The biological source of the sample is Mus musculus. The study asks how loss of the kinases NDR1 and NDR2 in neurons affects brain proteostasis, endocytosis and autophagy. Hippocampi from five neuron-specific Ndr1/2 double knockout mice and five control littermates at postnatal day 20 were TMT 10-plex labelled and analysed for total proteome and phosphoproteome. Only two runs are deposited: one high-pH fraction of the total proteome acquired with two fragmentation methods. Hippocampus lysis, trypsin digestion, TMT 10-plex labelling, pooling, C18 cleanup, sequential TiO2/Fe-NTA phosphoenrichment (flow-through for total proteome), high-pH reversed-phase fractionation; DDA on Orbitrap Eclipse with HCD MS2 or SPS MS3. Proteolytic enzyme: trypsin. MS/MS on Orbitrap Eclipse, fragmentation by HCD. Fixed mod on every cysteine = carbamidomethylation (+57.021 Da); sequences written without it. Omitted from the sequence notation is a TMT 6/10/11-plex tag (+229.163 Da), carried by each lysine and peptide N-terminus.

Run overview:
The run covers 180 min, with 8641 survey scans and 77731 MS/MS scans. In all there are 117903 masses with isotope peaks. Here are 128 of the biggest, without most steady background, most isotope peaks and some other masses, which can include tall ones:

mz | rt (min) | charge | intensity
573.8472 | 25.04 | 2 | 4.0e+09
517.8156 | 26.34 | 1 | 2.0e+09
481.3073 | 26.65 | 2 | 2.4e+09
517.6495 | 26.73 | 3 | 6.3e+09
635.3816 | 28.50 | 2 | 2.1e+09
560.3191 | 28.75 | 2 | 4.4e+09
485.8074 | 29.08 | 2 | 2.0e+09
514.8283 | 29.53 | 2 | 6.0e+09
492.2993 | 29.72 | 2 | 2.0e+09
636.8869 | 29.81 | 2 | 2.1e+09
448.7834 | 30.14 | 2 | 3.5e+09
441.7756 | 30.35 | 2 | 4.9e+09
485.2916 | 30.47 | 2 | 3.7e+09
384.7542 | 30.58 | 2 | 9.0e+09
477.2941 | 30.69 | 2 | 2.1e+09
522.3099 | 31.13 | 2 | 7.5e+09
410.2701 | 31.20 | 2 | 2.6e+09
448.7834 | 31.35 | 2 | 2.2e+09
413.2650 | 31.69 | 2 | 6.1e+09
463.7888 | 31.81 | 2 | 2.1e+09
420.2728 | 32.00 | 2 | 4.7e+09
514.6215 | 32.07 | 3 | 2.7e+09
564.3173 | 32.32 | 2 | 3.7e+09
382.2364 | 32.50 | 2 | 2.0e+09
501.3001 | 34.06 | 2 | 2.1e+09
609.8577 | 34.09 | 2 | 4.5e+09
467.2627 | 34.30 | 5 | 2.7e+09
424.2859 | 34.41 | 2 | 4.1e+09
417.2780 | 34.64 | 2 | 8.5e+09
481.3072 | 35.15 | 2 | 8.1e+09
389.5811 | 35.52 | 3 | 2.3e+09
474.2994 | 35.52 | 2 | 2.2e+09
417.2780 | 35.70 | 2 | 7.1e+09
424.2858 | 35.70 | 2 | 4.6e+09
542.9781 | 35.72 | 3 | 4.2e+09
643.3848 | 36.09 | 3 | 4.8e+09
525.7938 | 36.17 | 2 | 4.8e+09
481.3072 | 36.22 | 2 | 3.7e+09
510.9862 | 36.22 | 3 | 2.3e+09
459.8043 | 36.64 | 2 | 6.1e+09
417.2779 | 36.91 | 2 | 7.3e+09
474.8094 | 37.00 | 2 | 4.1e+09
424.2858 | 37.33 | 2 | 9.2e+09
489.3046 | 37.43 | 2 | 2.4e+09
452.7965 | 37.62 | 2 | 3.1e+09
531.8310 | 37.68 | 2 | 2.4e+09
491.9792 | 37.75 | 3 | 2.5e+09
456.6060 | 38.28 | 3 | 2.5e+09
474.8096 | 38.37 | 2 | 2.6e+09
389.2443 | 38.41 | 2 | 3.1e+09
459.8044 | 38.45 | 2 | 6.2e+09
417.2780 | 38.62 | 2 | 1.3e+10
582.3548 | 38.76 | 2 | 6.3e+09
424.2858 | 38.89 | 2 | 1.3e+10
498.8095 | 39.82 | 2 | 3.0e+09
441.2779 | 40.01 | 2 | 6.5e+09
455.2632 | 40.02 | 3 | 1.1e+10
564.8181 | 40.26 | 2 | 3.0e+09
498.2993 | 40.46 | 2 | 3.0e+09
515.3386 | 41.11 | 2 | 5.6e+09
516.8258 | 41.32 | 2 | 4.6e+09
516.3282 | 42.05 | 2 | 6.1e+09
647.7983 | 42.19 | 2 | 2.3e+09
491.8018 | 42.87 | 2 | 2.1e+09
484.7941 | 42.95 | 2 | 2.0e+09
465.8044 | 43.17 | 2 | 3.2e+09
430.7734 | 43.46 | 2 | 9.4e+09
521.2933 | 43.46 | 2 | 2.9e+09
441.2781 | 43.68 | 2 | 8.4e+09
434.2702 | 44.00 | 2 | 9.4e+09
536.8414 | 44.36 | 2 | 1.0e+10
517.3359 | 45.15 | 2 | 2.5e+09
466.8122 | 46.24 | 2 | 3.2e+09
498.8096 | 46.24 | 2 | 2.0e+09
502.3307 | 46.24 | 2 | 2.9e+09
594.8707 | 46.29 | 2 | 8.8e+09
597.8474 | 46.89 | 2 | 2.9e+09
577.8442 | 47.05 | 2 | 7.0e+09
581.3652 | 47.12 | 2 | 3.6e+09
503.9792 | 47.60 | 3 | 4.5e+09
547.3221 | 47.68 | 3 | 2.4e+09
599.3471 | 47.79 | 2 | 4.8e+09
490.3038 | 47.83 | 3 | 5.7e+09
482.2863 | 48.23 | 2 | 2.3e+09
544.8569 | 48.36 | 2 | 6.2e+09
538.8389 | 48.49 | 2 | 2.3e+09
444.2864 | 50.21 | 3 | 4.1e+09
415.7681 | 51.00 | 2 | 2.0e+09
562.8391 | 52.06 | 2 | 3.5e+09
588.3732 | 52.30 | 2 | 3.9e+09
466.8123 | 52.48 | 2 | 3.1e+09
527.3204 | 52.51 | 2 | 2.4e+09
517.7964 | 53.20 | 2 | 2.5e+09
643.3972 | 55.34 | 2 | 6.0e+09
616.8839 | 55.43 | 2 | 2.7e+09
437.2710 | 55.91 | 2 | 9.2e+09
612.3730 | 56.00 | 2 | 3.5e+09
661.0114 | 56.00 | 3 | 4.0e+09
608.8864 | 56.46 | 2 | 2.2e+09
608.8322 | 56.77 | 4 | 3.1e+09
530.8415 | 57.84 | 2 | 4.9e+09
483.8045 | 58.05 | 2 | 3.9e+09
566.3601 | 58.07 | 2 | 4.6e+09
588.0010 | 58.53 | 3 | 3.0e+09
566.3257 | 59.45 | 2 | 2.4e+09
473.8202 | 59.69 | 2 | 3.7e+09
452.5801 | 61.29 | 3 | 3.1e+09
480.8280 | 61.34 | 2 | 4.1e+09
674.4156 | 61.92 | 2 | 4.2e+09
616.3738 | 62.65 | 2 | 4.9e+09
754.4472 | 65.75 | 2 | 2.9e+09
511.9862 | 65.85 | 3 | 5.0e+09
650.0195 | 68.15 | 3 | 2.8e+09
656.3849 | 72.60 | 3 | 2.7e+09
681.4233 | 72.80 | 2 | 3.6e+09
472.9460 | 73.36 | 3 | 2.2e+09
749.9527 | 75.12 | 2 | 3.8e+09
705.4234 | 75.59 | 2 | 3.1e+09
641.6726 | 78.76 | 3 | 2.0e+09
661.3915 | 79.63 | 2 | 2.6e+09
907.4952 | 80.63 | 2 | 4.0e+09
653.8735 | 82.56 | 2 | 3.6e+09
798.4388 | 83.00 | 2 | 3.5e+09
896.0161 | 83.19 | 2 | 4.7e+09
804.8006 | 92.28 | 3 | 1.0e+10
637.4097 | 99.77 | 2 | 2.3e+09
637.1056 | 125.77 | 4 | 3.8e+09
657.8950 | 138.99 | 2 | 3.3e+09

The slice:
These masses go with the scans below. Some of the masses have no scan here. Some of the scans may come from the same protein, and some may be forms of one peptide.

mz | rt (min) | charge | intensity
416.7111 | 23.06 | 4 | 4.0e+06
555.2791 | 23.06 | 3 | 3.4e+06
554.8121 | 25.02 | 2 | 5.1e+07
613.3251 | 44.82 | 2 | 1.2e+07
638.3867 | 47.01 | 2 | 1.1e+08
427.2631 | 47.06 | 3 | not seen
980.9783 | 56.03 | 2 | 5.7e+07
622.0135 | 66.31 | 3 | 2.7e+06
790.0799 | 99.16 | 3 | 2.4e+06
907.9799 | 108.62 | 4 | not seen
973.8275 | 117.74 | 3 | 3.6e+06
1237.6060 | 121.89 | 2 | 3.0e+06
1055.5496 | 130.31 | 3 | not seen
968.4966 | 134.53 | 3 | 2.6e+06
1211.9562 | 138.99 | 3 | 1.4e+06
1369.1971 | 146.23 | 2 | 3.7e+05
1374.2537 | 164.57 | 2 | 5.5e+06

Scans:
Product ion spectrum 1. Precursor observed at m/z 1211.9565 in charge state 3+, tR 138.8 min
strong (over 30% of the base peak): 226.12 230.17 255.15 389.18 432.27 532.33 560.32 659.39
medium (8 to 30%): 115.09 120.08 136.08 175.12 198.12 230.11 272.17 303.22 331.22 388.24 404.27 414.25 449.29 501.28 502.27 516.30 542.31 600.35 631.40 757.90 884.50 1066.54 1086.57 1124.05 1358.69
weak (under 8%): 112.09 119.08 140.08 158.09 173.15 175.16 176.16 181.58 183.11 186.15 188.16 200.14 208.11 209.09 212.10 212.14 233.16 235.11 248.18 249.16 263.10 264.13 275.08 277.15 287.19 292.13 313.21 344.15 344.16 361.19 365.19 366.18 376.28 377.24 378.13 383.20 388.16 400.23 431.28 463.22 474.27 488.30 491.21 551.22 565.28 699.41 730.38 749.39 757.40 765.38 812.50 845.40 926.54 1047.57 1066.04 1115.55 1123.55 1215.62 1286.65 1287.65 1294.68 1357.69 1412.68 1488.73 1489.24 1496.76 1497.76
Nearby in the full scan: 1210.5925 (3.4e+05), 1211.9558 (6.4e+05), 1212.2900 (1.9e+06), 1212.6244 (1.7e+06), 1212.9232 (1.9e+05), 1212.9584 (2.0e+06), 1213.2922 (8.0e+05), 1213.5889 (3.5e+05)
Plausible peptides:
- TTQVPQYILDDFIQNDRAAECNIVVTQPR [99%]
Source protein: ATP-dependent RNA helicase A (Dhx9, O70133)
What each peak is: 175.12 (y1), 272.17 (y2), 400.23 (y3), 501.28 (y4), 600.35 (y5), 699.41 (y6), 812.50 (y7), 926.54 (y8), 1086.57 (y9), 1215.62 (y10), 1286.65 (y11), 1357.69 (y12), 757.40 (y13²⁺), 1066.04 (y18²⁺), 1123.55 (y19²⁺), 331.22 (b1), 432.27 (b2), 560.32 (b3), 659.39 (b4), 884.50 (b6), 1047.57 (b7), 158.09 (y1-NH3), 255.15 (y2-NH3), 383.20 (y3-NH3), 1496.76 (y13-NH3), 414.25 (b2-H2O), 542.31 (b3-H2O), 303.22 (a1), 404.27 (a2), 532.33 (a3), 631.40 (a4), 198.12 (internal PQ-CO), 212.10 (internal TQ-H2O), 226.12 (internal PQ), 230.11 (internal TQ), 235.11 (internal DF-CO), 249.16 (internal YI-CO), 263.10 (internal DF), 264.13 (internal QY-CO), 275.08 (internal CN), 277.15 (internal YI), 292.13 (internal QY), 344.15 (internal LDD), 378.13 (internal DDF), 388.16 (internal CNI), 389.18 (internal PQY), 491.21 (internal LDDF), 502.27 (internal PQYI), 730.38 (internal PQYILD), 112.09 (imm R-NH3), 120.08 (imm F), 136.08 (imm Y), 230.17 (whole tag), 757.90 (y13²⁺ isotope), 1124.05 (y19²⁺ isotope), 1358.69 (y12 isotope), 1497.76 (y13-NH3 isotope)

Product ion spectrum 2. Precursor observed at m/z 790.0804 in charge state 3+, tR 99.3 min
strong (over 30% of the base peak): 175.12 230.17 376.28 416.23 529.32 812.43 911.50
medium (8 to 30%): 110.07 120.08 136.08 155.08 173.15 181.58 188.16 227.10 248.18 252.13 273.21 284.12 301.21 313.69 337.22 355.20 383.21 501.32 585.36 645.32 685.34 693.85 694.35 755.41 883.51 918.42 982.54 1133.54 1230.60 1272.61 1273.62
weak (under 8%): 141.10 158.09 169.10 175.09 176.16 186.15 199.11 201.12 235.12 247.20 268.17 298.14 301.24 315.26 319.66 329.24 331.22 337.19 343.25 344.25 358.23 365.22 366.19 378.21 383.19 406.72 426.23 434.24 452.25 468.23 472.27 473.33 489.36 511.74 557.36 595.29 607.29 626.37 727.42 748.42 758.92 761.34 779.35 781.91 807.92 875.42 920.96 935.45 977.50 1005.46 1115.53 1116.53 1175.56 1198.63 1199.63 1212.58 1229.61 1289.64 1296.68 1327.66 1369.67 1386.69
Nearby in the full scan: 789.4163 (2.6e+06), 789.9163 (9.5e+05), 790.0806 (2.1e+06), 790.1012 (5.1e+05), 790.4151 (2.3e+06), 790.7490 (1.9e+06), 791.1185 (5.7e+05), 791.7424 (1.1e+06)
Plausible peptides:
- ADLPEGVAPPGLSPAEFCRR [99%]
Source protein: Mitochondrial Rho GTPase 2 (Rhot2, Q8JZN7)
What each peak is: 175.12 (y1), 331.22 (y2), 319.66 (y4²⁺), 935.45 (y7), 468.23 (y7²⁺), 511.74 (y8²⁺), 1289.64 (y11), 645.32 (y11²⁺), 1386.69 (y12), 693.85 (y12²⁺), 301.21 (b1), 416.23 (b2), 529.32 (b3), 626.37 (b4), 755.41 (b5), 812.43 (b6), 911.50 (b7), 982.54 (b8), 158.09 (y1-NH3), 918.42 (y7-NH3), 1005.46 (y8-NH3), 1175.56 (y10-NH3), 1272.61 (y11-NH3), 1369.67 (y12-NH3), 685.34 (y12-NH3²⁺), 273.21 (a1), 501.32 (a3), 727.42 (a5), 883.51 (a7), 141.10 (internal AP-CO), 155.08 (internal PG), 169.10 (internal AP), 199.11 (internal PE-CO), 201.12 (internal LS), 227.10 (internal PE), 252.13 (internal PPG), 268.17 (internal VAP), 284.12 (internal PEG), 298.14 (internal PAE), 355.20 (internal PGLS), 365.22 (internal VAPP), 383.19 (internal PEGV), 452.25 (internal PPGLS), 761.34 (internal PAEFCR), 120.08 (imm F), 230.17 (whole tag), 694.35 (y12²⁺ isotope), 1273.62 (y11-NH3 isotope)

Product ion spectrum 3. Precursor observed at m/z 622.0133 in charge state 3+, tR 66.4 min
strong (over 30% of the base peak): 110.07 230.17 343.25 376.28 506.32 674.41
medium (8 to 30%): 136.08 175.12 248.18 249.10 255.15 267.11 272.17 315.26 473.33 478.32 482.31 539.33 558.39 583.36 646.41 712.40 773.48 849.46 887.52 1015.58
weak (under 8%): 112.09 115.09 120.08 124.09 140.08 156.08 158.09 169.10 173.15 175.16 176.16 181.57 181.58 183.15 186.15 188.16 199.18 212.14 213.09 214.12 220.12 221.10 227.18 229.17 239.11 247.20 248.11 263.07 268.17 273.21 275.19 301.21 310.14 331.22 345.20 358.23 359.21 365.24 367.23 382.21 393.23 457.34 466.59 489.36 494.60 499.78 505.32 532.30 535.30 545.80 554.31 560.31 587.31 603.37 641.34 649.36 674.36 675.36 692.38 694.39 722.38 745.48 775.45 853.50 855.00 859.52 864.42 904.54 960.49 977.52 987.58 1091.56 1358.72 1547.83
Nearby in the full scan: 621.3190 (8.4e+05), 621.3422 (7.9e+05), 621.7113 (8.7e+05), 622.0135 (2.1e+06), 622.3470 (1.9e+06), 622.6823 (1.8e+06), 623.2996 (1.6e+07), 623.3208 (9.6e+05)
Plausible peptides:
- LYPAVNQHETPLPR [99%]
Source protein: Ran-binding protein 10 (Ranbp10, Q6VN19)
What each peak is: 175.12 (y1), 272.17 (y2), 482.31 (y4), 583.36 (y5), 712.40 (y6), 849.46 (y7), 977.52 (y8), 1091.56 (y9), 1358.72 (y12), 343.25 (b1), 506.32 (b2), 603.37 (b3), 674.41 (b4), 773.48 (b5), 887.52 (b6), 1015.58 (b7), 641.34 (b9²⁺), 158.09 (y1-NH3), 255.15 (y2-NH3), 694.39 (y6-H2O), 960.49 (y8-NH3), 315.26 (a1), 478.32 (a2), 646.41 (a4), 745.48 (a5), 859.52 (a6), 987.58 (a7), 169.10 (internal PA), 214.12 (internal VN), 239.11 (internal HE-CO), 249.10 (internal HE-H2O), 267.11 (internal HE), 268.17 (internal PAV), 382.21 (internal PAVN), 110.07 (imm H), 112.09 (imm R-NH3), 136.08 (imm Y), 230.17 (whole tag)

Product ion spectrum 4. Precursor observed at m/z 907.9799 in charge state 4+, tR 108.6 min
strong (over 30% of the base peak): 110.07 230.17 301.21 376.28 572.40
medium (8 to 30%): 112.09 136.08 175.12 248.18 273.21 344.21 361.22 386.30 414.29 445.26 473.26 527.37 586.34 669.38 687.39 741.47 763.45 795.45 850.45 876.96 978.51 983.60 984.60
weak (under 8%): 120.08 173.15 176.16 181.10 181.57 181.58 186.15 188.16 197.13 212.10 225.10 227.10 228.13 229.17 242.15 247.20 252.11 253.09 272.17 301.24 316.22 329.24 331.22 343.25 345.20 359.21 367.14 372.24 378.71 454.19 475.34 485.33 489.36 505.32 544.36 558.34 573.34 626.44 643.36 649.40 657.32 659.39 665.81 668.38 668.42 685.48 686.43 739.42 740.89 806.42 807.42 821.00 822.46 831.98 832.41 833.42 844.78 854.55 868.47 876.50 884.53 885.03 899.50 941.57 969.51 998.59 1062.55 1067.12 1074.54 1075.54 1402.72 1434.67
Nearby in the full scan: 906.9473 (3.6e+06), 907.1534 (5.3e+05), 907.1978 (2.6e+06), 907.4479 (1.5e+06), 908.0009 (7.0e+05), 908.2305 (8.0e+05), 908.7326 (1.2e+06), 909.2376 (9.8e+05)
Plausible peptides:
- NELTYQM(ox)EQDHNLQSVLQERELLPVK [90%]
Source protein: ATP-dependent RNA helicase A (Dhx9, O70133)
What each peak is: 376.28 (y1), 475.34 (y2), 572.40 (y3), 685.48 (y4), 884.53 (y13²⁺), 344.21 (b1), 473.26 (b2), 586.34 (b3), 687.39 (b4), 850.45 (b5), 978.51 (b6), 669.38 (b4-H2O), 833.42 (b5-NH3), 316.22 (a1), 445.26 (a2), 558.34 (a3), 659.39 (a4), 822.46 (a5), 367.14 (internal DHN), 110.07 (imm H), 112.09 (imm R-NH3), 136.08 (imm Y), 230.17 (whole tag), 885.03 (y13²⁺ isotope)

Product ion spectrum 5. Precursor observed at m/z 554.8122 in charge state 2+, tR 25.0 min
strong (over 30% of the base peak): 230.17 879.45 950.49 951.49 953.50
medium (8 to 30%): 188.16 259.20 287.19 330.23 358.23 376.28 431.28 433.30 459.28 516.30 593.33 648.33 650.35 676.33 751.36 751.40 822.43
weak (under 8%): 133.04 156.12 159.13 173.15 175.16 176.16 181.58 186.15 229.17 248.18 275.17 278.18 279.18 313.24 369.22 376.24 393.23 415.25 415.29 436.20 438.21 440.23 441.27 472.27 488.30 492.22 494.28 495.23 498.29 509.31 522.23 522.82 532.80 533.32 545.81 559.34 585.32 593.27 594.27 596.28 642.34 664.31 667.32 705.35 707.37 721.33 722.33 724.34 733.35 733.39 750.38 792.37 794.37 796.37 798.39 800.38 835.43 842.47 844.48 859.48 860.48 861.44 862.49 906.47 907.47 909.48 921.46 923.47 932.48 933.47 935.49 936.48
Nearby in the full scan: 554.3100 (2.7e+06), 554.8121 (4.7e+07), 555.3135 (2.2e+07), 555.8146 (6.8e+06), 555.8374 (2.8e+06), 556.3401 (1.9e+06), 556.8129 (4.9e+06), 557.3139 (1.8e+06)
Plausible peptides:
- GATGCGK [99%]
Source protein: ATP-dependent RNA helicase A (Dhx9, O70133)
What each peak is: 376.28 (y1), 433.30 (y2), 593.33 (y3), 650.35 (y4), 751.40 (y5), 822.43 (y6), 287.19 (b1), 358.23 (b2), 459.28 (b3), 516.30 (b4), 676.33 (b5), 733.35 (b6), 415.29 (y2-H2O), 733.39 (y5-H2O), 441.27 (b3-H2O), 498.29 (b4-H2O), 259.20 (a1), 330.23 (a2), 431.28 (a3), 488.30 (a4), 648.33 (a5), 705.35 (a6), 545.81 (p-H2O²⁺), 133.04 (imm C(cam)), 230.17 (whole tag)

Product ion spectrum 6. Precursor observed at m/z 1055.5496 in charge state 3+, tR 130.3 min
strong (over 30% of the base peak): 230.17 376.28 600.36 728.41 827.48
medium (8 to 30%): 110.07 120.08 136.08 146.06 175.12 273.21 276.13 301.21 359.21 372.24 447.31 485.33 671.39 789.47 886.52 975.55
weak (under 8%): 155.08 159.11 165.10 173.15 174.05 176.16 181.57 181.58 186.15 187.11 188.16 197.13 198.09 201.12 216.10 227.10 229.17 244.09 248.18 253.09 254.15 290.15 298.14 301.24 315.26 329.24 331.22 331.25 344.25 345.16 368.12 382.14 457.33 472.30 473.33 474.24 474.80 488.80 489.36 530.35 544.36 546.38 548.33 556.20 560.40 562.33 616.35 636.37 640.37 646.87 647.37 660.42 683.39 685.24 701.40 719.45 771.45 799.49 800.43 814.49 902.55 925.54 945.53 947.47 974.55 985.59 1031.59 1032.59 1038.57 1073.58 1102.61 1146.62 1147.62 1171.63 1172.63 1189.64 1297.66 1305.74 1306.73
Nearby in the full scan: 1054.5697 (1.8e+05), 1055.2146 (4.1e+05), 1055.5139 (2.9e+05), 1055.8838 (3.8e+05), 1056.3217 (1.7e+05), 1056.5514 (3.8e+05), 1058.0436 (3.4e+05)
Plausible peptides: no peptide assigned
Some peaks fit a peptide that may have been co-isolated: EIQTIMQFGDTEIK, 2+, precursor 1056.07. Ions: 376.28 (y1), 472.30 (b2), 489.36 (y2), 600.36 (b3), 701.40 (b4), 719.45 (y4), 814.49 (b5), 945.53 (b6), 1038.57 (y7), 1073.58 (b7), 1297.66 (y9)

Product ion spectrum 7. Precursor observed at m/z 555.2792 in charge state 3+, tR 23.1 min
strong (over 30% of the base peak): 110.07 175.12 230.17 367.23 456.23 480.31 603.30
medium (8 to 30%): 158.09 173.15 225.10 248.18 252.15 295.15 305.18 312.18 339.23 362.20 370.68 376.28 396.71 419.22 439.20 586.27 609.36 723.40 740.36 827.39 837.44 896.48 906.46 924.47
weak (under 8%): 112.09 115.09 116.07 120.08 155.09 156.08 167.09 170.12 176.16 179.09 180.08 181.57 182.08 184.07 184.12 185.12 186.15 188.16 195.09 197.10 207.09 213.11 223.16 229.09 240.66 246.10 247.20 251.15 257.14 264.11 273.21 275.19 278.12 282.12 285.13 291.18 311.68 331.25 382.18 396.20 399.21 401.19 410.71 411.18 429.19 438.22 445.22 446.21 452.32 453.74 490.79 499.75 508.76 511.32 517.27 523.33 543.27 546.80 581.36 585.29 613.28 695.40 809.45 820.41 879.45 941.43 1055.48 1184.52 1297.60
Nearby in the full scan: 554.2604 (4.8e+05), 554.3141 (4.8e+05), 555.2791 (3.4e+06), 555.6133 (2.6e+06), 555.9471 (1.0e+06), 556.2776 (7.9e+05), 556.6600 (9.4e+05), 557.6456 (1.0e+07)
Plausible peptides:
- HLENNSHFGSHR [99%]
Source protein: ATP-dependent RNA helicase A (Dhx9, O70133)
What each peak is: 175.12 (y1), 312.18 (y2), 399.21 (y3), 456.23 (y4), 603.30 (y5), 740.36 (y6), 370.68 (y6²⁺), 827.39 (y7), 941.43 (y8), 1055.48 (y9), 1184.52 (y10), 1297.60 (y11), 367.23 (b1), 184.12 (b1²⁺), 480.31 (b2), 240.66 (b2²⁺), 609.36 (b3), 305.18 (b3²⁺), 723.40 (b4), 362.20 (b4²⁺), 837.44 (b5), 419.22 (b5²⁺), 924.47 (b6), 158.09 (y1-NH3), 295.15 (y2-NH3), 382.18 (y3-NH3), 438.22 (y4-H2O), 439.20 (y4-NH3), 585.29 (y5-H2O), 586.27 (y5-NH3), 820.41 (b5-NH3), 410.71 (b5-NH3²⁺), 906.46 (b6-H2O), 453.74 (b6-H2O²⁺), 339.23 (a1), 452.32 (a2), 581.36 (a3), 695.40 (a4), 809.45 (a5), 896.48 (a6), 197.10 (internal SH-CO), 207.09 (internal SH-H2O), 225.10 (internal SH), 229.09 (internal NN), 257.14 (internal HF-CO), 264.11 (internal GSH-H2O), 282.12 (internal GSH), 285.13 (internal HF), 429.19 (internal SHFG), 110.07 (imm H), 112.09 (imm R-NH3), 120.08 (imm F), 230.17 (whole tag)

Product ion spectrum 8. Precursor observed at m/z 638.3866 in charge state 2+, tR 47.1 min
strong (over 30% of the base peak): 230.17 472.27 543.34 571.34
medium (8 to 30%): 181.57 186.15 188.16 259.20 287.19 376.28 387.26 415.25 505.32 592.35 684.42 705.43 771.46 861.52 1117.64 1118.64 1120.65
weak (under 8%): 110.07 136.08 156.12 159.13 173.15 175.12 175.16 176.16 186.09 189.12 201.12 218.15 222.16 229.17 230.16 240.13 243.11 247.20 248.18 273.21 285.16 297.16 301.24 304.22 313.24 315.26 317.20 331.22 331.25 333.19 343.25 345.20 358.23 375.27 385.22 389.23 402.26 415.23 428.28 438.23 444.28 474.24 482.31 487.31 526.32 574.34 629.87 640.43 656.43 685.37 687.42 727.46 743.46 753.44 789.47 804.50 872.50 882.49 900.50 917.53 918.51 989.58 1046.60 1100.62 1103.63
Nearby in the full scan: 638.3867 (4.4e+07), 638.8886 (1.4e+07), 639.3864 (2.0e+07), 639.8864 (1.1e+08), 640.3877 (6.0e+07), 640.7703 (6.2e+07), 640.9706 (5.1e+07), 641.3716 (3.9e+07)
Plausible peptides:
- GQGVLSEK [99%]
Source protein: Receptor expression-enhancing protein 2 (Reep2, Q8VCD6)
What each peak is: 376.28 (y1), 505.32 (y2), 592.35 (y3), 705.43 (y4), 804.50 (y5), 861.52 (y6), 989.58 (y7), 287.19 (b1), 415.25 (b2), 472.27 (b3), 571.34 (b4), 684.42 (b5), 771.46 (b6), 900.50 (b7), 487.31 (y2-H2O), 574.34 (y3-H2O), 687.42 (y4-H2O), 753.44 (b6-H2O), 882.49 (b7-H2O), 259.20 (a1), 387.26 (a2), 444.28 (a3), 543.34 (a4), 656.43 (a5), 743.46 (a6), 872.50 (a7), 629.87 (p-NH3²⁺), 186.09 (internal QG), 201.12 (internal LS), 285.16 (internal QGV), 230.17 (whole tag)

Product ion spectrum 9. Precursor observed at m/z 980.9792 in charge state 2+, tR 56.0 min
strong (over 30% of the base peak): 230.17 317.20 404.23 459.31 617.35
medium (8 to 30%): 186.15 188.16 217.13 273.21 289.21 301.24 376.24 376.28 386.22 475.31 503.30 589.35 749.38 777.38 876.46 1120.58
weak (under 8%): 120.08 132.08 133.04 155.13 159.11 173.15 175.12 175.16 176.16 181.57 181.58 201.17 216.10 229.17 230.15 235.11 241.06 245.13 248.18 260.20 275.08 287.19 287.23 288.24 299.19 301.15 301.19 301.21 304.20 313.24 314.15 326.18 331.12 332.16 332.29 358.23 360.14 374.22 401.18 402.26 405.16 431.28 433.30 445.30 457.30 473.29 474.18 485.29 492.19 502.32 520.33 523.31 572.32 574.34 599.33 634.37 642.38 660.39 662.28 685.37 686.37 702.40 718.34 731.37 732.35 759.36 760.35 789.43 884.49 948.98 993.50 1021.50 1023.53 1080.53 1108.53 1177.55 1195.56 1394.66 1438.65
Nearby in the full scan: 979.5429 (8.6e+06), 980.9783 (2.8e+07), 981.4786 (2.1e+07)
Plausible peptides:
- SSVNCPFSSQDM(ox)K [99%]
Source protein: ATP-dependent RNA helicase A (Dhx9, O70133)
What each peak is: 376.28 (y1), 523.31 (y2), 317.20 (b1), 404.23 (b2), 503.30 (b3), 617.35 (b4), 777.38 (b5), 1021.50 (b7), 1108.53 (b8), 1195.56 (b9), 1438.65 (b11), 459.31 (y2-CH4SO), 574.34 (y3-CH4SO), 702.40 (y4-CH4SO), 789.43 (y5-CH4SO), 876.46 (y6-CH4SO), 1023.53 (y7-CH4SO), 1120.58 (y8-CH4SO), 1394.66 (y10-CH4SO), 386.22 (b2-H2O), 485.29 (b3-H2O), 599.33 (b4-H2O), 759.36 (b5-H2O), 760.35 (b5-NH3), 1177.55 (b9-H2O), 289.21 (a1), 376.24 (a2), 475.31 (a3), 589.35 (a4), 749.38 (a5), 993.50 (a7), 1080.53 (a8), 948.98 (p-CH4SO²⁺), 216.10 (internal SQ), 217.13 (internal PF-CO), 235.11 (internal FS), 245.13 (internal PF), 275.08 (internal NC), 301.15 (internal SVN), 314.15 (internal PFS-H2O), 331.12 (internal SQD), 332.16 (internal PFS), 405.16 (internal CPF), 492.19 (internal CPFS), 662.28 (internal PFSSQD), 120.08 (imm F), 133.04 (imm C(cam)), 230.17 (whole tag)

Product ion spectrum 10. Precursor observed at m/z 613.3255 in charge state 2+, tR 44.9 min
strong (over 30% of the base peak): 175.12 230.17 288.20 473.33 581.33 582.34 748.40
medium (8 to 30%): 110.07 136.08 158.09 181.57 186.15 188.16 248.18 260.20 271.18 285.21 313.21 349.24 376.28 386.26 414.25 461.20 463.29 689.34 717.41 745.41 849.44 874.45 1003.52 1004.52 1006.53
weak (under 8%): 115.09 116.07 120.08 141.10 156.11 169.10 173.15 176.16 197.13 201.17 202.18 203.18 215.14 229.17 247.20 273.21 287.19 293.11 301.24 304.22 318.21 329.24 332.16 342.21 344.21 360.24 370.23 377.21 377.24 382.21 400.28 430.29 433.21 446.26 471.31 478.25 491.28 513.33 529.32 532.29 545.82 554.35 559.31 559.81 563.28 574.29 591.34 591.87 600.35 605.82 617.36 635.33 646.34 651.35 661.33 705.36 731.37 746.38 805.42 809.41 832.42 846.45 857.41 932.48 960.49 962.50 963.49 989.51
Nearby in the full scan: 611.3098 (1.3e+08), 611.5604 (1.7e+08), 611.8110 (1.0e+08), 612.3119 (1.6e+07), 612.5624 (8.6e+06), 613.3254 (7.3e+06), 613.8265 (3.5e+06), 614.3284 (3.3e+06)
Plausible peptides:
- M(ox)TPAYEIR [99%]
Source protein: ATP-dependent RNA helicase A (Dhx9, O70133)
What each peak is: 175.12 (y1), 288.20 (y2), 651.35 (y5), 748.40 (y6), 849.44 (y7), 377.21 (b1), 478.25 (b2), 646.34 (b4), 809.41 (b5), 158.09 (y1-NH3), 271.18 (y2-NH3), 563.28 (y4-NH3), 731.37 (y6-NH3), 832.42 (y7-NH3), 414.25 (b2-CH4SO), 582.34 (b4-CH4SO), 745.41 (b5-CH4SO), 874.45 (b6-CH4SO), 581.33 (p-CH4SO²⁺), 332.16 (internal PAY), 433.21 (internal TPAY), 461.20 (internal PAYE), 574.29 (internal PAYEI), 136.08 (imm Y), 230.17 (whole tag)

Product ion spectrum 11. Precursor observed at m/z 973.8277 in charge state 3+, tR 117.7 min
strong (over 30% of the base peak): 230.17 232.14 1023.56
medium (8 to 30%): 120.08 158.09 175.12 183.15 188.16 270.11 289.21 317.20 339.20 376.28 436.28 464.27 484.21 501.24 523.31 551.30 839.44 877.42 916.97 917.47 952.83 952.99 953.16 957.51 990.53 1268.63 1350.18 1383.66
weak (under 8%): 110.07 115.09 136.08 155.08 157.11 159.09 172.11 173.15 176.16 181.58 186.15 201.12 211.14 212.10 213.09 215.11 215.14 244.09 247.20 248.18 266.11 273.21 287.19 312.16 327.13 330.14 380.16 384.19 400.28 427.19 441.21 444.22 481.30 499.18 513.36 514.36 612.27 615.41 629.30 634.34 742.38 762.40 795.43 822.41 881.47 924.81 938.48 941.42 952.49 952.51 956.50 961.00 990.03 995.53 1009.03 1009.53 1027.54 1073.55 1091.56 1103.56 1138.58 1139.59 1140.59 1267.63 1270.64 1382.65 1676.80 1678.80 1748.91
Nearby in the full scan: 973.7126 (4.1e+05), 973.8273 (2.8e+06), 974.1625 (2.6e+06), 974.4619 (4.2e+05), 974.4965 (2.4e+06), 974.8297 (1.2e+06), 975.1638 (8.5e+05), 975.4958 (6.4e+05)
Plausible peptides:
- SFSM(ox)QDLTLIRDEDALPLQGPDGR [99%]
Source protein: Receptor expression-enhancing protein 2 (Reep2, Q8VCD6)
What each peak is: 175.12 (y1), 232.14 (y2), 444.22 (y4), 501.24 (y5), 629.30 (y6), 742.38 (y7), 839.44 (y8), 952.51 (y9), 1023.56 (y10), 1138.58 (y11), 1267.63 (y12), 1382.65 (y13), 990.03 (y18²⁺), 317.20 (b1), 464.27 (b2), 551.30 (b3), 941.42 (b6), 1268.63 (b9), 157.11 (y1-H2O), 158.09 (y1-NH3), 215.11 (y2-NH3), 330.14 (y3-NH3), 427.19 (y4-NH3), 484.21 (y5-NH3), 612.27 (y6-NH3), 822.41 (y8-NH3), 634.34 (b4-CH4SO), 762.40 (b5-CH4SO), 877.42 (b6-CH4SO), 1091.56 (b8-CH4SO), 289.21 (a1), 436.28 (a2), 523.31 (a3), 952.49 (p-CH4SO³⁺), 155.08 (internal GP), 183.15 (internal LP-CO), 211.14 (internal LP), 213.09 (internal PD), 215.14 (internal LT), 244.09 (internal QD), 270.11 (internal GPD), 327.13 (internal GPDG), 339.20 (internal PLQ), 120.08 (imm F), 230.17 (whole tag), 952.83 (p-CH4SO³⁺ isotope), 953.16 (p-CH4SO³⁺ 2nd isotope), 1139.59 (y11 isotope), 1140.59 (y11 2nd isotope), 1383.66 (y13 isotope)

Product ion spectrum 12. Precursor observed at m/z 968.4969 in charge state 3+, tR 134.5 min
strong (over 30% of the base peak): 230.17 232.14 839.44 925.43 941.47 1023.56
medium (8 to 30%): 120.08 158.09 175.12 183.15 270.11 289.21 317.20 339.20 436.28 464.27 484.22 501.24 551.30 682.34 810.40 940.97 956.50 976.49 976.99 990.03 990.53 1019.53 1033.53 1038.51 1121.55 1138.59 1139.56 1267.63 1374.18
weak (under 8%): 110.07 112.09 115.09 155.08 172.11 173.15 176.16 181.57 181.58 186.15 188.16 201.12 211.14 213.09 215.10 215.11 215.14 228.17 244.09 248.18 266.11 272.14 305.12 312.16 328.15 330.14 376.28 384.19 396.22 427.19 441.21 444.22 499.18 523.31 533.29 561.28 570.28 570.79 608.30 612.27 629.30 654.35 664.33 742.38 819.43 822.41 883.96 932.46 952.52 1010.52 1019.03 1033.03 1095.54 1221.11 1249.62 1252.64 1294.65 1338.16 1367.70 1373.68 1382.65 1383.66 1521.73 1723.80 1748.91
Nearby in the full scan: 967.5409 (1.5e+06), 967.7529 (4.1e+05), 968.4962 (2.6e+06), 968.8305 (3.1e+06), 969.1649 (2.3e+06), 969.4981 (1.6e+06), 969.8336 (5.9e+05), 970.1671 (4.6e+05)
Compared with scan 11, this peptide measures about 15.99 Da lighter. Recurring here: that scan's y7, y8, y9, y10, y11, y12, y13 and y18²⁺. Moved by the same mass: that scan's b6 to 925.43, b9 to 1252.64.
Plausible peptides:
- SFSMQDLTLIRDEDALPLQGPDGR [99%]
Source protein: Receptor expression-enhancing protein 2 (Reep2, Q8VCD6)
What each peak is: 175.12 (y1), 232.14 (y2), 444.22 (y4), 501.24 (y5), 629.30 (y6), 742.38 (y7), 839.44 (y8), 952.52 (y9), 1023.56 (y10), 1138.59 (y11), 1267.63 (y12), 1382.65 (y13), 990.03 (y18²⁺), 317.20 (b1), 464.27 (b2), 551.30 (b3), 682.34 (b4), 810.40 (b5), 925.43 (b6), 1038.51 (b7), 1139.56 (b8), 1252.64 (b9), 940.97 (b14²⁺), 976.49 (b15²⁺), 1033.03 (b16²⁺), 158.09 (y1-NH3), 215.11 (y2-NH3), 330.14 (y3-NH3), 427.19 (y4-NH3), 484.22 (y5-NH3), 612.27 (y6-NH3), 822.41 (y8-NH3), 561.28 (y11-NH3²⁺), 1249.62 (y12-H2O), 1521.73 (y14-NH3), 533.29 (b3-H2O), 664.33 (b4-H2O), 1121.55 (b8-H2O), 932.46 (b14-NH3²⁺), 289.21 (a1), 436.28 (a2), 523.31 (a3), 654.35 (a4), 1010.52 (a7), 155.08 (internal GP), 183.15 (internal LP-CO), 211.14 (internal LP), 213.09 (internal PD), 215.14 (internal LT), 244.09 (internal QD), 270.11 (internal GPD), 272.14 (internal RD), 339.20 (internal PLQ), 396.22 (internal PLQG), 608.30 (internal PLQGPD), 112.09 (imm R-NH3), 120.08 (imm F), 230.17 (whole tag), 941.47 (b14²⁺ isotope), 976.99 (b15²⁺ isotope), 990.53 (y18²⁺ isotope), 1383.66 (y13 isotope)

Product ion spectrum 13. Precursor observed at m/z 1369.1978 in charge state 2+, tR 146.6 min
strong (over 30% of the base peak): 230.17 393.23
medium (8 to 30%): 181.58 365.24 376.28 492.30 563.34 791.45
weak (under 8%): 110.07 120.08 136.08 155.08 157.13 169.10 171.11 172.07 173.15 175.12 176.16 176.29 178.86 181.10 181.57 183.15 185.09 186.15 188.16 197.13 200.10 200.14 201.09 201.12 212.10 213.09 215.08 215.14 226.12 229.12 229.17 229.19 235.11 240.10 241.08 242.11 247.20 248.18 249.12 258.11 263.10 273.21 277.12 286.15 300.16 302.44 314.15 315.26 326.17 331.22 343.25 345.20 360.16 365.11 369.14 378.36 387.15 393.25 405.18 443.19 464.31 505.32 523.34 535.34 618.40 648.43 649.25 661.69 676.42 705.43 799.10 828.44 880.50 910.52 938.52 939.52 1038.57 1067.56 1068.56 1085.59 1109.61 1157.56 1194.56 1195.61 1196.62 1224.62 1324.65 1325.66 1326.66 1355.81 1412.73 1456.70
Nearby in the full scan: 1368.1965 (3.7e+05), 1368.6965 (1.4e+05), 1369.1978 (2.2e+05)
Plausible peptides:
- YVALDFENEM(ox)ATAASSSSLEK [90%]
Source protein: Actin, alpha cardiac muscle 1 (Actc1, P68033) (or a close relative)
What each peak is: 376.28 (y1), 505.32 (y2), 618.40 (y3), 705.43 (y4), 393.23 (b1), 492.30 (b2), 563.34 (b3), 676.42 (b4), 791.45 (b5), 938.52 (b6), 1067.56 (b7), 365.24 (a1), 464.31 (a2), 535.34 (a3), 648.43 (a4), 910.52 (a6), 300.16 (internal ALD), 120.08 (imm F), 136.08 (imm Y), 230.17 (whole tag), 939.52 (b6 isotope), 1068.56 (b7 isotope)

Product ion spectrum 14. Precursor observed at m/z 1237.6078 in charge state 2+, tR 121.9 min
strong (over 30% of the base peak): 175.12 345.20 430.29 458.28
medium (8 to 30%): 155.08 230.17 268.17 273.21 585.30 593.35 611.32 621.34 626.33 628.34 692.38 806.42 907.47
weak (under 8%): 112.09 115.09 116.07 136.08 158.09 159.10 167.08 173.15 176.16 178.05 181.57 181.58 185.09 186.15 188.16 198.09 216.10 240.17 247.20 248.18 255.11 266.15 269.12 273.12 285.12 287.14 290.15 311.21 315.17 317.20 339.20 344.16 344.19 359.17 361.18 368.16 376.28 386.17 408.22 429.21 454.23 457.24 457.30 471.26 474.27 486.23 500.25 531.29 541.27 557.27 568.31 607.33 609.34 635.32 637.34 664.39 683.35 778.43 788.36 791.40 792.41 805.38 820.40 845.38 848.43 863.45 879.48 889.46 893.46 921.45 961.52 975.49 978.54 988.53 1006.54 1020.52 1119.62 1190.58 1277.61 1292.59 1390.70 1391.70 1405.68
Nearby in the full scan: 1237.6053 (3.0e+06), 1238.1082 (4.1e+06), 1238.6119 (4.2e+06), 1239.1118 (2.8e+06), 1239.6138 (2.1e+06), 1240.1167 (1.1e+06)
Plausible peptides:
- DLYANN(deam)VLSGGTTM(ox)YPGIADR [98%]
Source protein: Actin, alpha cardiac muscle 1 (Actc1, P68033) (or a close relative)
What each peak is: 175.12 (y1), 290.15 (y2), 361.18 (y3), 474.27 (y4), 531.29 (y5), 628.34 (y6), 791.40 (y7), 345.20 (b1), 458.28 (b2), 621.34 (b3), 692.38 (b4), 806.42 (b5), 921.45 (b6), 1020.52 (b7), 158.09 (y1-NH3), 273.12 (y2-NH3), 344.16 (y3-NH3), 457.24 (y4-NH3), 611.32 (y6-NH3), 975.49 (y9-CH4SO), 1190.58 (y12-CH4SO), 1277.61 (y13-CH4SO), 1390.70 (y14-CH4SO), 317.20 (a1), 430.29 (a2), 593.35 (a3), 664.39 (a4), 778.43 (a5), 893.46 (a6), 155.08 (internal PG), 198.09 (internal GGT-H2O), 216.10 (internal GGT), 268.17 (internal PGI), 315.17 (internal LSGG), 339.20 (internal PGIA), 454.23 (internal PGIAD), 112.09 (imm R-NH3), 136.08 (imm Y), 230.17 (whole tag), 1391.70 (y14-CH4SO isotope)

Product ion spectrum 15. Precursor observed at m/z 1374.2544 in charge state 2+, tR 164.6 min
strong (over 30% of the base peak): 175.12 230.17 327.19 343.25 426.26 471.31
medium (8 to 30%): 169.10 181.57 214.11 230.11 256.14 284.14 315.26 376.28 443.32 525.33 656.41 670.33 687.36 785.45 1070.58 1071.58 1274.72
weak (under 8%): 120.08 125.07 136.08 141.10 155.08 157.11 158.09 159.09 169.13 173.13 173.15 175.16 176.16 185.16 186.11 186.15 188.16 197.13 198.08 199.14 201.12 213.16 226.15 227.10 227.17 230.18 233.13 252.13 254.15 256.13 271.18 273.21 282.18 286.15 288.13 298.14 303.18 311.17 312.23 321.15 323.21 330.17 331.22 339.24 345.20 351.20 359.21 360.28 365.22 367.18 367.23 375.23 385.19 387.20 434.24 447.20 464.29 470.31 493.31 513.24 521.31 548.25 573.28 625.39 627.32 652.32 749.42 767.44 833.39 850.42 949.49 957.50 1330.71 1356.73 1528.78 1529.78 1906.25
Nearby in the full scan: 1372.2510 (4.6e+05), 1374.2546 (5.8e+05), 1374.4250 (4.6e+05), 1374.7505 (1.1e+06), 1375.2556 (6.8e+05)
Plausible peptides:
- LQPGPVGLLDTIEDLGDEPALSLR [90%]
Source protein: Receptor expression-enhancing protein 2 (Reep2, Q8VCD6)
What each peak is: 175.12 (y1), 375.23 (y3), 656.41 (y6), 785.45 (y7), 957.50 (y9), 1070.58 (y10), 1528.78 (y14), 343.25 (b1), 471.31 (b2), 625.39 (b4), 157.11 (y1-H2O), 158.09 (y1-NH3), 271.18 (y2-NH3), 470.31 (y4-H2O), 767.44 (y7-H2O), 315.26 (a1), 443.32 (a2), 252.13 (internal PGP), 254.15 (internal GPV), 282.18 (internal PAL), 298.14 (internal EPA), 311.17 (internal GPVG), 330.17 (internal LDT), 351.20 (internal PGPV), 367.23 (internal PVGL), 521.31 (internal PGPVGL), 230.17 (whole tag), 1071.58 (y10 isotope), 1529.78 (y14 isotope)

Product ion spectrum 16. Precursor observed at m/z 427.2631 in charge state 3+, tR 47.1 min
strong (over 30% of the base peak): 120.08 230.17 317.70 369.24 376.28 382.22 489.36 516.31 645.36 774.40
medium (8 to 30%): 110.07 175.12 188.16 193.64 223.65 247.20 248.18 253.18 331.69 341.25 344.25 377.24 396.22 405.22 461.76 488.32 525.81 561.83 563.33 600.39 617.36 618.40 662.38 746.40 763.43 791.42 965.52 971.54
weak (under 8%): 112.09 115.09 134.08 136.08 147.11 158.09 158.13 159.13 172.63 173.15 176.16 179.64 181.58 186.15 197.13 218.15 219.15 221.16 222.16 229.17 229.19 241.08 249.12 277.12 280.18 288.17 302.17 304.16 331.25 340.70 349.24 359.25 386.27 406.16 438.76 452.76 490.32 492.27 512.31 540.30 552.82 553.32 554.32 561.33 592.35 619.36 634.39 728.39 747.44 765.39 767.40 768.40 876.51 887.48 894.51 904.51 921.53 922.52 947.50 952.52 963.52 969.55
Plausible peptides: no peptide assigned

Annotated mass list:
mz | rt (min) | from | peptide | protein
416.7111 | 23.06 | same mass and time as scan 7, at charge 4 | HLENNSHFGSHR | Dhx9
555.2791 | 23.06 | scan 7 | HLENNSHFGSHR | Dhx9
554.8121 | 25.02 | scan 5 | GATGCGK | Dhx9
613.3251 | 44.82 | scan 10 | M(ox)TPAYEIR | Dhx9
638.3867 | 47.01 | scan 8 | GQGVLSEK | Reep2
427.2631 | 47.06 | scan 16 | not assigned | -
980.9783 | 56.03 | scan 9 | SSVNCPFSSQDM(ox)K | Dhx9
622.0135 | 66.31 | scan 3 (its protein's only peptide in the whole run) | LYPAVNQHETPLPR | Ranbp10 (rests on one peptide)
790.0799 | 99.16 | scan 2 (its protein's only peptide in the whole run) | ADLPEGVAPPGLSPAEFCRR | Rhot2 (rests on one peptide)
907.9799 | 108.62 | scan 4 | NELTYQM(ox)EQDHNLQSVLQERELLPVK | Dhx9
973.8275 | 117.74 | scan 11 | SFSM(ox)QDLTLIRDEDALPLQGPDGR | Reep2
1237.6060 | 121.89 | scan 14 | DLYANN(deam)VLSGGTTM(ox)YPGIADR | Actc1 (or a close relative)
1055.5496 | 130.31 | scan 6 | not assigned | -
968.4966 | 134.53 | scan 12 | SFSMQDLTLIRDEDALPLQGPDGR | Reep2
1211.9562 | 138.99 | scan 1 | TTQVPQYILDDFIQNDRAAECNIVVTQPR | Dhx9
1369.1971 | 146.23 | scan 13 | YVALDFENEM(ox)ATAASSSSLEK | Actc1 (or a close relative)
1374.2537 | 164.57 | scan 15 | LQPGPVGLLDTIEDLGDEPALSLR | Reep2

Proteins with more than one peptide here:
- Scans 1, 4, 5, 7, 9 and 10: 6 peptides of ATP-dependent RNA helicase A (Dhx9, O70133). These scans cover residues 17-24, 368-393, 413-448, 671-682 and 1027-1039 of its 1380 residues.
- Scans 8, 11, 12 and 15: 3 peptides of Receptor expression-enhancing protein 2 (Reep2, Q8VCD6). These scans cover residues 140-147 and 150-197 of its 254 residues.
- Scans 13 and 14: 2 peptides of Actin, alpha cardiac muscle 1 (Actc1, P68033). These scans cover residues 220-240 and 294-314 of its 377 residues. Each could also come from a close relative.